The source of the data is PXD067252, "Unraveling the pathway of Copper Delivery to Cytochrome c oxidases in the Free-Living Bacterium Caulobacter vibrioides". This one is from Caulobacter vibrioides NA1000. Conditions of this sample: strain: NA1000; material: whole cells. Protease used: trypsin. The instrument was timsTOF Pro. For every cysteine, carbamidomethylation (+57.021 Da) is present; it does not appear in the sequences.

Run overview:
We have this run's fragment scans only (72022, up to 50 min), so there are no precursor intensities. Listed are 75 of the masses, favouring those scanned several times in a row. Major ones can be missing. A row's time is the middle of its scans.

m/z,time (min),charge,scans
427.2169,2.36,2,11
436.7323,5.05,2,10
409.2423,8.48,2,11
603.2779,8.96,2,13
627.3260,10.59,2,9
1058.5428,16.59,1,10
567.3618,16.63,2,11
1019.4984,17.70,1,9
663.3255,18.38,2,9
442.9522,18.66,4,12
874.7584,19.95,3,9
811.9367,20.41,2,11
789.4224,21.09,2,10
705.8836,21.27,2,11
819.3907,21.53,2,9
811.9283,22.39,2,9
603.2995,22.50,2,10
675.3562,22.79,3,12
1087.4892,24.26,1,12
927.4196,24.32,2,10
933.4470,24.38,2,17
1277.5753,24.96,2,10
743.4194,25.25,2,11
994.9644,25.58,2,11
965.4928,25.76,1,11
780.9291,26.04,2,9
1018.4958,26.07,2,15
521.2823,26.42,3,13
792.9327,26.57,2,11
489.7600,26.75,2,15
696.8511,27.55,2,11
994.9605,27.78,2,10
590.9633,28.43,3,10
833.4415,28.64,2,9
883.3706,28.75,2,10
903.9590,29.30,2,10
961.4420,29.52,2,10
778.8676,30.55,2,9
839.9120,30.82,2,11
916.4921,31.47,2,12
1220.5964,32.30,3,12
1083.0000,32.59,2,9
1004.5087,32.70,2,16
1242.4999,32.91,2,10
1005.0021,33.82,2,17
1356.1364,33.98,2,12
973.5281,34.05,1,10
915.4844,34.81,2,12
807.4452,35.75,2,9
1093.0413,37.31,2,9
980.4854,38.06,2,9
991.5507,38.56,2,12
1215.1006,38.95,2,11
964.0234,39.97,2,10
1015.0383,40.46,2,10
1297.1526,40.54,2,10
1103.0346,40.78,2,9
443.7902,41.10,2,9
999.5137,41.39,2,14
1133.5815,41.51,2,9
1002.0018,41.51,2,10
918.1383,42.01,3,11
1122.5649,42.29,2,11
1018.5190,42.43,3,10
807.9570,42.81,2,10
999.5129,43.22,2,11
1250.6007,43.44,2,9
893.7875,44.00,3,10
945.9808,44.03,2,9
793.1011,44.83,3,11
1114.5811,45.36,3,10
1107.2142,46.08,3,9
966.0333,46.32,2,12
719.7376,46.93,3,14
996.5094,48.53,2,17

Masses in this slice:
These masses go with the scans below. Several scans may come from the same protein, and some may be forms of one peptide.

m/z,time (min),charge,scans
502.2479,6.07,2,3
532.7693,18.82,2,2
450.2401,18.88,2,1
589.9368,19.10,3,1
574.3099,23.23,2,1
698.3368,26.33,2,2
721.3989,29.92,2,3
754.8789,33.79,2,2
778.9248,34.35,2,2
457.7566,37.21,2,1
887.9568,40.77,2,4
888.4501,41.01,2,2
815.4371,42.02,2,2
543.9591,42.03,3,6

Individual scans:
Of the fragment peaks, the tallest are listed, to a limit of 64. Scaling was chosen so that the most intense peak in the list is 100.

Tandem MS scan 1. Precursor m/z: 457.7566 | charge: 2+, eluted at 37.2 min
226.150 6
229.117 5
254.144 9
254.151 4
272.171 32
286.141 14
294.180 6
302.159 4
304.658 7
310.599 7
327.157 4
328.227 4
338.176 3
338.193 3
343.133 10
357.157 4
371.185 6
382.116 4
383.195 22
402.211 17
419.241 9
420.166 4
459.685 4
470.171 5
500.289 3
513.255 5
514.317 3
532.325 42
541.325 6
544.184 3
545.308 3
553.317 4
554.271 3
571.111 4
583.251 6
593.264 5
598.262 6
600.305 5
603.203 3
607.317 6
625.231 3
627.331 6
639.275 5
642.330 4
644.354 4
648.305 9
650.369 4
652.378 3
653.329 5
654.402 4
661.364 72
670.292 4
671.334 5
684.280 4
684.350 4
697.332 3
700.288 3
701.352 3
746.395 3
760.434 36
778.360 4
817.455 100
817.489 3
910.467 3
Peak identities:
| m/z | ion |
|---|---|
| 272.171 | y2 +PR |
| 419.241 | y3 +F |
| 532.325 | y4 +I |
| 661.364 | y5 +E |
| 760.434 | y6 +V |
| 817.455 | y7 +G |
| 254.151 | b3 +PGV |
| 383.195 | b4 +E |
| 402.211 | y3-NH3 |
| 514.317 | y4-H2O |
| 229.117 | int. VE |
| 286.141 | int. GVE |
Peptide: PGVEIFPR
Confidence: very strong, 99%

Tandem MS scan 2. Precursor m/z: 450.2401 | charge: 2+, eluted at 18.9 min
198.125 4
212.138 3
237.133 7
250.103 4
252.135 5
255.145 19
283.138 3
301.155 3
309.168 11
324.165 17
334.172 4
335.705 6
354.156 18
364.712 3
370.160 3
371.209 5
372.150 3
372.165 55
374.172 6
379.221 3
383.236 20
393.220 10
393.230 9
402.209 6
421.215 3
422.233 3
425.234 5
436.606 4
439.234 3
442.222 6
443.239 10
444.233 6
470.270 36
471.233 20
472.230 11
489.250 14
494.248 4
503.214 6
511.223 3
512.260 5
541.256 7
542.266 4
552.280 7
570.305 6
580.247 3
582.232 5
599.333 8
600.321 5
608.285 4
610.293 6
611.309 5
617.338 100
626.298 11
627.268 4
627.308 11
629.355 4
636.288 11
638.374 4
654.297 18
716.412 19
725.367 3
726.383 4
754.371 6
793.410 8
Peak identities:
| m/z | ion |
|---|---|
| 383.236 | y3 +HVK |
| 470.270 | y4 +S |
| 617.338 | y5 +F |
| 309.168 | y5++ |
| 716.412 | y6 +V |
| 393.220 | y7++ +S(-h2o) |
| 283.138 | b4 |
| 654.297 | b7 +FSH |
| 599.333 | y5-H2O |
| 600.321 | y5-NH3 |
| 636.288 | b7-H2O |
| 255.145 | a4 |
| 626.298 | a7 |
| 324.165 | int. SHV |
| 334.172 | int. VFS |
| 354.156 | int. FSH-H2O |
| 372.165 | int. FSH |
| 471.233 | int. VFSH |
Peptide: GGS(-h2o)VFSHVK
Confidence: strong, 90%

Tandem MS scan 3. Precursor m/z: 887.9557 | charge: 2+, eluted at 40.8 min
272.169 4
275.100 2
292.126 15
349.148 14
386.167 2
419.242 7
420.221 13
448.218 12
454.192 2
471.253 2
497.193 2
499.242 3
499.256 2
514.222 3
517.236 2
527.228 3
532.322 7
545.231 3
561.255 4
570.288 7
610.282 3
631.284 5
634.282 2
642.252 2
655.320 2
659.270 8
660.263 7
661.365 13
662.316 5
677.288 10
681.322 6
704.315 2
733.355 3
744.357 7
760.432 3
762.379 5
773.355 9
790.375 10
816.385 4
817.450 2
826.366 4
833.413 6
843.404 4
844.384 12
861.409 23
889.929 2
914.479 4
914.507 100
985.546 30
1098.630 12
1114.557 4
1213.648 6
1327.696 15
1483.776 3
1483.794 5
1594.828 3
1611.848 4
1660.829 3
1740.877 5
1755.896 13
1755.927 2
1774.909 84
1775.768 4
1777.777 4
Compared with scan 1, this peptide measures about 860.40 Da heavier. Recurring here: scan 1's y2, y3, y4, y5, y6 and y7. Moved by the same mass: that scan's b3 to 1114.557 (b11 here).
Peak identities:
| m/z | ion |
|---|---|
| 272.169 | y2 +PR |
| 419.242 | y3 +F |
| 532.322 | y4 +I |
| 661.365 | y5 +E |
| 760.432 | y6 +V |
| 817.450 | y7 +G |
| 914.507 | y8 +P |
| 985.546 | y9 +A |
| 1098.630 | y10 +L |
| 1213.648 | y11 +D |
| 1327.696 | y12 +N |
| 1483.794 | y14 +GV |
| 1611.848 | y15 +Q |
| 292.126 | b2 +YQ |
| 349.148 | b3 +G |
| 448.218 | b4 +V |
| 677.288 | b6 +ND |
| 790.375 | b7 +L |
| 861.409 | b8 +A |
| 1114.557 | b11 +PGV |
| 1594.828 | y15-NH3 |
| 275.100 | b2-NH3 |
| 545.231 | b5-NH3 |
| 659.270 | b6-H2O |
| 660.263 | b6-NH3 |
| 773.355 | b7-NH3 |
| 843.404 | b8-H2O |
| 844.384 | b8-NH3 |
| 420.221 | a4 |
| 762.379 | a7 |
| 833.413 | a8 |
| 1774.909 | parent |
| 386.167 | int. GVND |
Peptide: YQGVNDLAPGVEIFPR
Confidence: very strong, 99%

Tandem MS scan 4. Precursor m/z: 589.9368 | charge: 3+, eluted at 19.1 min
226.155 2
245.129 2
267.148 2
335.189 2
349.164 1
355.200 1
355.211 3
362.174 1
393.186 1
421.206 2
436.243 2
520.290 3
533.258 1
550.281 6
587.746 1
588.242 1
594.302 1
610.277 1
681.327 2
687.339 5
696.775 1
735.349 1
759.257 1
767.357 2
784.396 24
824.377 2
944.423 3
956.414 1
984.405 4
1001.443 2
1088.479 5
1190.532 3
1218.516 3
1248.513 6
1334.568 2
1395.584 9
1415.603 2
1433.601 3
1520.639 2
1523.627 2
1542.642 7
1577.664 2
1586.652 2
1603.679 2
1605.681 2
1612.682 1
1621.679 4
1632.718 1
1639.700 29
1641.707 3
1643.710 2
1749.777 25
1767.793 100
Peak identities:
| m/z | ion |
|---|---|
| 335.189 | y3 +STK |
| 436.243 | y4 +T |
| 550.281 | y5 +N |
| 687.339 | y6 +H |
| 784.396 | y7 +P |
| 944.423 | y8 +C |
| 1001.443 | y9 +G |
| 1088.479 | y10 +S |
| 1248.513 | y11 +C |
| 1395.584 | y12 +F |
| 1542.642 | y13 +F |
| 1639.700 | y14 +P |
| 226.155 | b2 +KP |
| 520.290 | b4 +FF |
| 767.357 | b6 +CS |
| 824.377 | b7 +G |
| 984.405 | b8 +C |
| 1218.516 | b10 +PH |
| 1433.601 | b12 +NT |
| 1520.639 | b13 +S |
| 1621.679 | b14 +T |
| 533.258 | y5-NH3 |
| 355.211 | b3-H2O |
| 1415.603 | b12-H2O |
| 1603.679 | b14-H2O |
| 956.414 | a8 |
| 1767.793 | parent |
| 245.129 | int. PF |
| 349.164 | int. PHN |
Peptide: KPFFCSGCPHNTSTK
Confidence: very strong, 99%

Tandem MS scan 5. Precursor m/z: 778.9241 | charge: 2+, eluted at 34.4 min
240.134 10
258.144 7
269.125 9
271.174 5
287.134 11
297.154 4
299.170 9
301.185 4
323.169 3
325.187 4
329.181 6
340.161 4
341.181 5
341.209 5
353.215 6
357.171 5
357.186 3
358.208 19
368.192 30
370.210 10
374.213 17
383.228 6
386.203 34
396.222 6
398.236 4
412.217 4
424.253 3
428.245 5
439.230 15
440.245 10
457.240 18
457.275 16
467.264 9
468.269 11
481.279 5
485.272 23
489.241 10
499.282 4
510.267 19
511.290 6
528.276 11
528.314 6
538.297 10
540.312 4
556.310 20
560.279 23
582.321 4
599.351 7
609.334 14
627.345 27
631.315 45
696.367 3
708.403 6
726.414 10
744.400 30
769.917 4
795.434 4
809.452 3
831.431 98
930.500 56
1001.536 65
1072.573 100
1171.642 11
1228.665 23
Peak identities:
| m/z | ion |
|---|---|
| 374.213 | y3 +QAR |
| 489.241 | y4 +D |
| 560.279 | y5 +A |
| 631.315 | y6 +A |
| 744.400 | y7 +L |
| 831.431 | y8 +S |
| 930.500 | y9 +V |
| 1001.536 | y10 +A |
| 1072.573 | y11 +A |
| 1171.642 | y12 +V |
| 1228.665 | y13 +G |
| 258.144 | b3 +VSA |
| 329.181 | b4 +A |
| 386.203 | b5 +G |
| 485.272 | b6 +V |
| 556.310 | b7 +A |
| 627.345 | b8 +A |
| 726.414 | b9 +V |
| 357.186 | y3-NH3 |
| 457.240 | y9-NH3++ |
| 528.276 | y11-NH3++ |
| 240.134 | b3-H2O |
| 368.192 | b5-H2O |
| 467.264 | b6-H2O |
| 538.297 | b7-H2O |
| 609.334 | b8-H2O |
| 708.403 | b9-H2O |
| 795.434 | b10-H2O |
| 301.185 | a4 |
| 358.208 | a5 |
| 457.275 | a6 |
| 528.314 | a7 |
| 599.351 | a8 |
| 769.917 | parent-H2O++ |
| 287.134 | int. SAAG |
| 299.170 | int. AAGV |
Peptide: VSAAGVAAVSLAADQAR
Confidence: very strong, 99%

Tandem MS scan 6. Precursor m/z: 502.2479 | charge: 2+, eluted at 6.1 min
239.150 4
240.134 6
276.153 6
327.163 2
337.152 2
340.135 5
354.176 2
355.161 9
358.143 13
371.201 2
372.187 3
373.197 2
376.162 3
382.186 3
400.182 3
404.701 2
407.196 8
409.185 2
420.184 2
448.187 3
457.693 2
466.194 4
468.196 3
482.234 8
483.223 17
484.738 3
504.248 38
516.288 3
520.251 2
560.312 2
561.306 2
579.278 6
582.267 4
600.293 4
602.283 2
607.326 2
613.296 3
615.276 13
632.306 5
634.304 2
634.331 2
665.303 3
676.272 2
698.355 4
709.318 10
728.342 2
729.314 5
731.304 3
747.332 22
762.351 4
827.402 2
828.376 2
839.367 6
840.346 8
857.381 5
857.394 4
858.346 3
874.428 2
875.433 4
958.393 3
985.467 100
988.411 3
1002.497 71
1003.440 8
Peak identities:
| m/z | ion |
|---|---|
| 276.153 | y2 +EK |
| 407.196 | y3 +M |
| 504.248 | y4 +P |
| 632.306 | y5 +Q |
| 747.332 | y6 +D |
| 875.433 | y7 +K |
| 372.187 | b3 +QKD |
| 728.342 | b6 +QPM |
| 857.381 | b7 +E |
| 615.276 | y5-NH3 |
| 729.314 | y6-H2O |
| 239.150 | b2-H2O |
| 240.134 | b2-NH3 |
| 354.176 | b3-H2O |
| 355.161 | b3-NH3 |
| 482.234 | b4-H2O |
| 483.223 | b4-NH3 |
| 839.367 | b7-H2O |
| 840.346 | b7-NH3 |
| 420.184 | b7-H2O++ |
| 358.143 | int. PME |
Peptide: QKDQPMEK
Confidence: very strong, 99%

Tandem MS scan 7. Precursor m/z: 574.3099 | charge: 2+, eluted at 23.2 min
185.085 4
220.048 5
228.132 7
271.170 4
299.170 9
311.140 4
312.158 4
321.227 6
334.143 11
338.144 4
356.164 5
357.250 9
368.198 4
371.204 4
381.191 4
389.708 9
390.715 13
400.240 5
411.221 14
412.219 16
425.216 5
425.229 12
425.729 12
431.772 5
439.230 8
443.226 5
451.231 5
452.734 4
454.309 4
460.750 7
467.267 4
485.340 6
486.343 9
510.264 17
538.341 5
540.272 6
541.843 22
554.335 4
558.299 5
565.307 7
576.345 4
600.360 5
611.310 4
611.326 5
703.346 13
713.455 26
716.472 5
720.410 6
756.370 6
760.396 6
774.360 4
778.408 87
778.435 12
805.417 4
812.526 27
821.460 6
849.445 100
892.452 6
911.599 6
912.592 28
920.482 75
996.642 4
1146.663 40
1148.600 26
Peak identities:
| m/z | ion |
|---|---|
| 411.221 | y3 +TYK |
| 778.408 | y7 |
| 389.708 | y7++ |
| 849.445 | y8 +A |
| 425.229 | y8++ |
| 920.482 | y9 +A |
| 460.750 | y9++ |
| 228.132 | b3 +GAV |
| 299.170 | b4 +A |
| 510.264 | b7 +AGT(-h2o) |
| 760.396 | y7-H2O |
| 381.191 | y7-NH3++ |
| 565.307 | parent-H2O++ |
| 412.219 | int. T(-h2o)NIT |
| 425.729 | y8++ M+1 |
Peptide: GAVAAGT(-h2o)NITYK
Confidence: very weak, 35%

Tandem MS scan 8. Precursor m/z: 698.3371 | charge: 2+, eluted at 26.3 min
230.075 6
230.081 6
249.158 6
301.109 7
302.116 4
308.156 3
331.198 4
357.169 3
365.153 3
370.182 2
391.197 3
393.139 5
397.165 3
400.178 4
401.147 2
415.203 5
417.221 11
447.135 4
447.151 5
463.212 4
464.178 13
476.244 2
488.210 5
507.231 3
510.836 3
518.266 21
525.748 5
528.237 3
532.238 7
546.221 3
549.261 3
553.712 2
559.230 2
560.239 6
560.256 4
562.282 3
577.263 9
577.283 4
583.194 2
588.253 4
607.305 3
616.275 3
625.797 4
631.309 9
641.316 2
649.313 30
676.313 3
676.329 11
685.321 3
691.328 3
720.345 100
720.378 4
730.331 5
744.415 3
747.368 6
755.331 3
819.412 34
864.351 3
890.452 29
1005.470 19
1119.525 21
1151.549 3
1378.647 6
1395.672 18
Peak identities:
| m/z | ion |
|---|---|
| 417.221 | y4 |
| 518.266 | y5 +T |
| 649.313 | y6 +M |
| 720.345 | y7 +A |
| 819.412 | y8 +V |
| 890.452 | y9 +A |
| 1005.470 | y10 +D |
| 1119.525 | y11 +N |
| 560.256 | y11++ |
| 391.197 | b3 +LYN |
| 577.263 | b5 +DA |
| 676.329 | b6 +V |
| 747.368 | b7 +A |
| 488.210 | b4-H2O |
| 560.239 | b5-NH3 |
| 730.331 | b7-NH3 |
| 249.158 | a2 |
| 1395.672 | parent |
| 230.075 | int. ND |
| 393.139 | int. YND |
| 464.178 | int. YNDA |
Peptide: LYNDAVAMTGGQR
Confidence: very strong, 99%

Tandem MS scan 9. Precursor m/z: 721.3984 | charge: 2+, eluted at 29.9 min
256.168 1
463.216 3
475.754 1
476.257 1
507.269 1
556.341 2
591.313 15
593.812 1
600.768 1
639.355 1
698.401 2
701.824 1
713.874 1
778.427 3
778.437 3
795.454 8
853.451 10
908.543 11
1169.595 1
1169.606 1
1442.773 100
Peak identities:
| m/z | ion |
|---|---|
| 698.401 | y6 |
| 795.454 | y7 +P |
| 908.543 | y8 +L |
| 593.812 | y10++ +YD |
| 256.168 | b3 +AAL |
| 778.427 | y7-NH3 |
| 1169.606 | y10-NH3 |
Peptide: AALYDLPAQARPR
Confidence: strong, 90%

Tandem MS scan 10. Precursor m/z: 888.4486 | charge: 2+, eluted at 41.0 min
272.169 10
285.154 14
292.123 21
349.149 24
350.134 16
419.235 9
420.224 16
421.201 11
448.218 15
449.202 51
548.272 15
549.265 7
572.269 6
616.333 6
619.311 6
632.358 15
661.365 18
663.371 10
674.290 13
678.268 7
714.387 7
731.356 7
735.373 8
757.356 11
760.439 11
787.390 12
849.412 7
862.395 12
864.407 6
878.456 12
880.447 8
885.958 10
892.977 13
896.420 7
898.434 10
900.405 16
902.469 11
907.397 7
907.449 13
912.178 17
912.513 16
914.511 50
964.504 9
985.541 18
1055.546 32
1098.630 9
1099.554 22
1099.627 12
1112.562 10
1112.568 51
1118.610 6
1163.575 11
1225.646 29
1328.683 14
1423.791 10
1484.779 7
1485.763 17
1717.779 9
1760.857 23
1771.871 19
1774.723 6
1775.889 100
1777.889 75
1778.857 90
Against scan 3, this peptide measures about 0.99 Da heavier. Recurring here: that scan's b4, y2, y3, y5, y6, y8, y9 and y10. Moved by the same mass: scan 3's b6 to 678.268, b8 to 862.395, y12 to 1328.683, y14 to 1484.779.
Peak identities:
| m/z | ion |
|---|---|
| 272.169 | y2 +PR |
| 419.235 | y3 +F |
| 661.365 | y5 +EI |
| 760.439 | y6 +V |
| 914.511 | y8 +PG |
| 985.541 | y9 +A |
| 1098.630 | y10 +L |
| 1328.683 | y12 +N(deam)D |
| 714.387 | y13++ +V |
| 1484.779 | y14 +G |
| 349.149 | b3 +YQG |
| 448.218 | b4 +V |
| 678.268 | b6 +N(deam)D |
| 862.395 | b8 +LA |
| 420.224 | a4 |
| 1775.889 | parent |
| 1099.627 | y10 M+1 |
Peptide: YQGVN(deam)DLAPGVEIFPR
Confidence: very strong, 98%

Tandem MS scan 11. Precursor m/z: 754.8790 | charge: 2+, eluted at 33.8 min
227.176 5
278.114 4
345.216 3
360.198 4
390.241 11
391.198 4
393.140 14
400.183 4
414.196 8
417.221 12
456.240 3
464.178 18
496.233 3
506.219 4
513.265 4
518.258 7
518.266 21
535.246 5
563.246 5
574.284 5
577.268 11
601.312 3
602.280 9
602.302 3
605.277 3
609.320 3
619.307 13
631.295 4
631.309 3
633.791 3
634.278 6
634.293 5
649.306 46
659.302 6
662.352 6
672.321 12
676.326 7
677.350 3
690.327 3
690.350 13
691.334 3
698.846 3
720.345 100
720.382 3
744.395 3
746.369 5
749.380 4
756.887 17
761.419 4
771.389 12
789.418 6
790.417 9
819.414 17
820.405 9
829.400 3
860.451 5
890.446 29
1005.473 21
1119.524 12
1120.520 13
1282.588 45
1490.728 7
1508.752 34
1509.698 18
Compared with scan 8, this peptide measures about 113.08 Da heavier. Recurring here: scan 8's y4, y5, y6, y7, y8, y9, y10 and y11. Moved by the same mass: that scan's b5 to 690.350 (b6 here), b6 to 789.418 (b7 here), b7 to 860.451 (b8 here).
Peak identities:
| m/z | ion |
|---|---|
| 360.198 | y3 +GQR |
| 417.221 | y4 +G |
| 518.266 | y5 +T |
| 649.306 | y6 +M |
| 720.345 | y7 +A |
| 819.414 | y8 +V |
| 890.446 | y9 +A |
| 1005.473 | y10 +D |
| 1119.524 | y11 +N |
| 1282.588 | y12 +Y |
| 227.176 | b2 +LL |
| 390.241 | b3 +Y |
| 619.307 | b5 +ND |
| 690.350 | b6 +A |
| 789.418 | b7 +V |
| 860.451 | b8 +A |
| 631.295 | y6-H2O |
| 602.280 | b5-NH3 |
| 771.389 | b7-H2O |
| 662.352 | a6 |
| 761.419 | a7 |
| 746.369 | parent-NH3++ |
| 1508.752 | parent |
| 278.114 | int. YN |
| 391.198 | int. LYN |
| 393.140 | int. YND |
| 400.183 | int. NDAV |
| 464.178 | int. YNDA |
| 1120.520 | y11 M+1 |
Peptide: LLYNDAVAMTGGQR
Confidence: very strong, 99%

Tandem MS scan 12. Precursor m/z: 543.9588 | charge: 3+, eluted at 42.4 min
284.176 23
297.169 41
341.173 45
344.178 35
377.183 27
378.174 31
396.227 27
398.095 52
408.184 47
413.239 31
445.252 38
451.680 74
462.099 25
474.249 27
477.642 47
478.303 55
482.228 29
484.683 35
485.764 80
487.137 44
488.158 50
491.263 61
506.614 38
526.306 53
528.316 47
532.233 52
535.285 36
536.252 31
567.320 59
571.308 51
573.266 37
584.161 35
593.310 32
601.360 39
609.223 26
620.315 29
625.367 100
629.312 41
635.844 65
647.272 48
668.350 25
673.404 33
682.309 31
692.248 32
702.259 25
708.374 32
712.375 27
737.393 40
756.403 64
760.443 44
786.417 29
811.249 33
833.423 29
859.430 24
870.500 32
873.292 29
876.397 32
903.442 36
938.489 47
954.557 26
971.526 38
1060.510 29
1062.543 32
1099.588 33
Peak identities:
| m/z | ion |
|---|---|
| 284.176 | y2 +HK |
| 526.306 | y4 +IE |
| 625.367 | y5 +V |
| 756.403 | y6 +M |
| 485.764 | y8++ +TL |
| 1099.588 | y9 +E |
Peptide: AFAAGLETLMVIEHK
Confidence: strong, 90%

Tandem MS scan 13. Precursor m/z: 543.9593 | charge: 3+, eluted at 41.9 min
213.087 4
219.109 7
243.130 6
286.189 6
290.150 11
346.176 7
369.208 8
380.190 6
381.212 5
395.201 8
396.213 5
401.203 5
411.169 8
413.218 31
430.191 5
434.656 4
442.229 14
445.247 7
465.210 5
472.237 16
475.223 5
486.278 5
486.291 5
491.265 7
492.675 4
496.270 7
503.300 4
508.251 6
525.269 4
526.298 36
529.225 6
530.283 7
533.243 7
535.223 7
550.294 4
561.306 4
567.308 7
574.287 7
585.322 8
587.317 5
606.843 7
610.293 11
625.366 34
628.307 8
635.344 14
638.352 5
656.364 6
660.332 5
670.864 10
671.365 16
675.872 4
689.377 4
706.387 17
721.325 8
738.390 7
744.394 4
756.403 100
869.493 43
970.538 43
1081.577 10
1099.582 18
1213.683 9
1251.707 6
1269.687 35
Same precursor as scan 12. Recurring here: scan 12's y4, y5, y6 and y9.
Peak identities:
| m/z | ion |
|---|---|
| 413.218 | y3 +EHK |
| 526.298 | y4 +I |
| 625.366 | y5 +V |
| 756.403 | y6 +M |
| 869.493 | y7 +L |
| 970.538 | y8 +T |
| 1099.582 | y9 +E |
| 550.294 | y9++ |
| 606.843 | y10++ +L |
| 1269.687 | y11 +G |
| 635.344 | y11++ |
| 670.864 | y12++ +A |
| 706.387 | y13++ +A |
| 219.109 | b2 +AF |
| 290.150 | b3 +A |
| 660.332 | b7 |
| 395.201 | y3-H2O |
| 738.390 | y6-H2O |
| 1081.577 | y9-H2O |
| 346.176 | int. TLM |
| 380.190 | int. IEH |
| 401.203 | int. GLET |
| 445.247 | int. TLMV |
| 475.223 | int. ETLM |
| 671.365 | y12++ M+1 |
Peptide: AFAAGLETLMVIEHK
Confidence: very strong, 99%

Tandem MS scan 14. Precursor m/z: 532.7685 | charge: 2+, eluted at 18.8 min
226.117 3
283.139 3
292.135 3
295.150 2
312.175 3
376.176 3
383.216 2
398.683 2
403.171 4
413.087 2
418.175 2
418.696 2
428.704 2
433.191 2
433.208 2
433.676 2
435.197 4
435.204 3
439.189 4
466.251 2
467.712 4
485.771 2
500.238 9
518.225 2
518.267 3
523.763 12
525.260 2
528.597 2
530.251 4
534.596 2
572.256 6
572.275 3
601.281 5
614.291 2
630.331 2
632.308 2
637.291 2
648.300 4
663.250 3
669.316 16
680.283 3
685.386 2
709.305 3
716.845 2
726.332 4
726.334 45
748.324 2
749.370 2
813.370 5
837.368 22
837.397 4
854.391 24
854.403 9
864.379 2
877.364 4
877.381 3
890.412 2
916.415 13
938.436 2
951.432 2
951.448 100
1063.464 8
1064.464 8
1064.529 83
Peak identities:
| m/z | ion |
|---|---|
| 435.204 | y3 +MER |
| 572.256 | y4 +H |
| 669.316 | y5 +P |
| 726.334 | y6 +G |
| 854.391 | y7 +Q |
| 951.448 | y8 +P |
| 630.331 | b6 |
| 890.412 | b8 +ME |
| 418.175 | y3-NH3 |
| 709.305 | y6-NH3 |
| 837.368 | y7-NH3 |
| 418.696 | y7-H2O++ |
| 467.712 | y8-NH3++ |
| 523.763 | parent-H2O++ |
| 1064.529 | parent |
| 226.117 | int. PQ |
| 283.139 | int. PQG |
Peptide: LPQGPHMER
Confidence: very strong, 99%

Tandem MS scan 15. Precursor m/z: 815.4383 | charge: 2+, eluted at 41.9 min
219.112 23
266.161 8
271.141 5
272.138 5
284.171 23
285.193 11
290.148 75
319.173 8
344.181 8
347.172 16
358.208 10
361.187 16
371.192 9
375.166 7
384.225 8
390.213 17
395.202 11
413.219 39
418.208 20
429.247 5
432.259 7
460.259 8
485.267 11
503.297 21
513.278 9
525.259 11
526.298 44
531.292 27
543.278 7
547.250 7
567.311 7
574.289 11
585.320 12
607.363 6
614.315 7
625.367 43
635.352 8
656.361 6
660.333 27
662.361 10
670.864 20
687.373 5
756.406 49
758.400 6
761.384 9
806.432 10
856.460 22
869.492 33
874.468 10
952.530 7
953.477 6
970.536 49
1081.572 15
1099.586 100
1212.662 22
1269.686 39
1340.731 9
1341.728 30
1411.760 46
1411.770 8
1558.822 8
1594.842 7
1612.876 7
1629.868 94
The same neutral mass as scan 13, at another charge and at about the same time. Recurring here: that scan's y5, y6, y7, y8, y9, y11, y11++ and y12++.
Peak identities:
| m/z | ion |
|---|---|
| 284.171 | y2 +HK |
| 413.219 | y3 +E |
| 526.298 | y4 +I |
| 625.367 | y5 +V |
| 756.406 | y6 +M |
| 869.492 | y7 +L |
| 970.536 | y8 +T |
| 1099.586 | y9 +E |
| 1212.662 | y10 +L |
| 1269.686 | y11 +G |
| 635.352 | y11++ |
| 1340.731 | y12 +A |
| 670.864 | y12++ |
| 1411.760 | y13 +A |
| 1558.822 | y14 +F |
| 219.112 | b2 +AF |
| 290.148 | b3 +A |
| 361.187 | b4 +A |
| 418.208 | b5 +G |
| 531.292 | b6 +L |
| 660.333 | b7 +E |
| 761.384 | b8 +T |
| 874.468 | b9 +L |
| 266.161 | y2-H2O |
| 395.202 | y3-H2O |
| 607.363 | y5-H2O |
| 952.530 | y8-H2O |
| 1081.572 | y9-H2O |
| 662.361 | y12-NH3++ |
| 272.138 | b3-H2O |
| 513.278 | b6-H2O |
| 856.460 | b9-H2O |
| 390.213 | a5 |
| 503.297 | a6 |
| 806.432 | parent-H2O++ |
| 1629.868 | parent |
| 344.181 | int. LET |
| 347.172 | int. FAAG |
| 371.192 | int. AGLE |
Peptide: AFAAGLETLMVIEHK
Confidence: very strong, 99%

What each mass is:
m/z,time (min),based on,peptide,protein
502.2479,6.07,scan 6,QKDQPMEK,vor
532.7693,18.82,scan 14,LPQGPHMER,vor
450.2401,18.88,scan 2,GGS(-h2o)VFSHVK,vor
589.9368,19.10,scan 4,KPFFCSGCPHNTSTK,vor
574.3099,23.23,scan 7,GAVAAGT(-h2o)NITYK (only a guess),"vor, if the peptide is right"
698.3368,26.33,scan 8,LYNDAVAMTGGQR,vor
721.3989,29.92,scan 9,AALYDLPAQARPR,vor
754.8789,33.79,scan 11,LLYNDAVAMTGGQR,vor
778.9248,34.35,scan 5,VSAAGVAAVSLAADQAR,vor
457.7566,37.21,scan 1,PGVEIFPR,vor
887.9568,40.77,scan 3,YQGVNDLAPGVEIFPR,vor
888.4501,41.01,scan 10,YQGVN(deam)DLAPGVEIFPR,vor
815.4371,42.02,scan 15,AFAAGLETLMVIEHK,vor
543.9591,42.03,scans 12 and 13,AFAAGLETLMVIEHK,vor

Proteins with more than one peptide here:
- Scans 1, 2, 3, 4, 5, 6, 8, 9, 10, 11, 12, 13, 14 and 15: 11 peptides of 2-oxoacid ferredoxin oxidoreductase Vor (vor, A0A0H3CCR2). These scans cover residues 237-244, 331-345, 355-367, 399-407, 415-446, 526-539, 571-586 and 762-770 of its 1146 residues. Scan 7 may belong here too.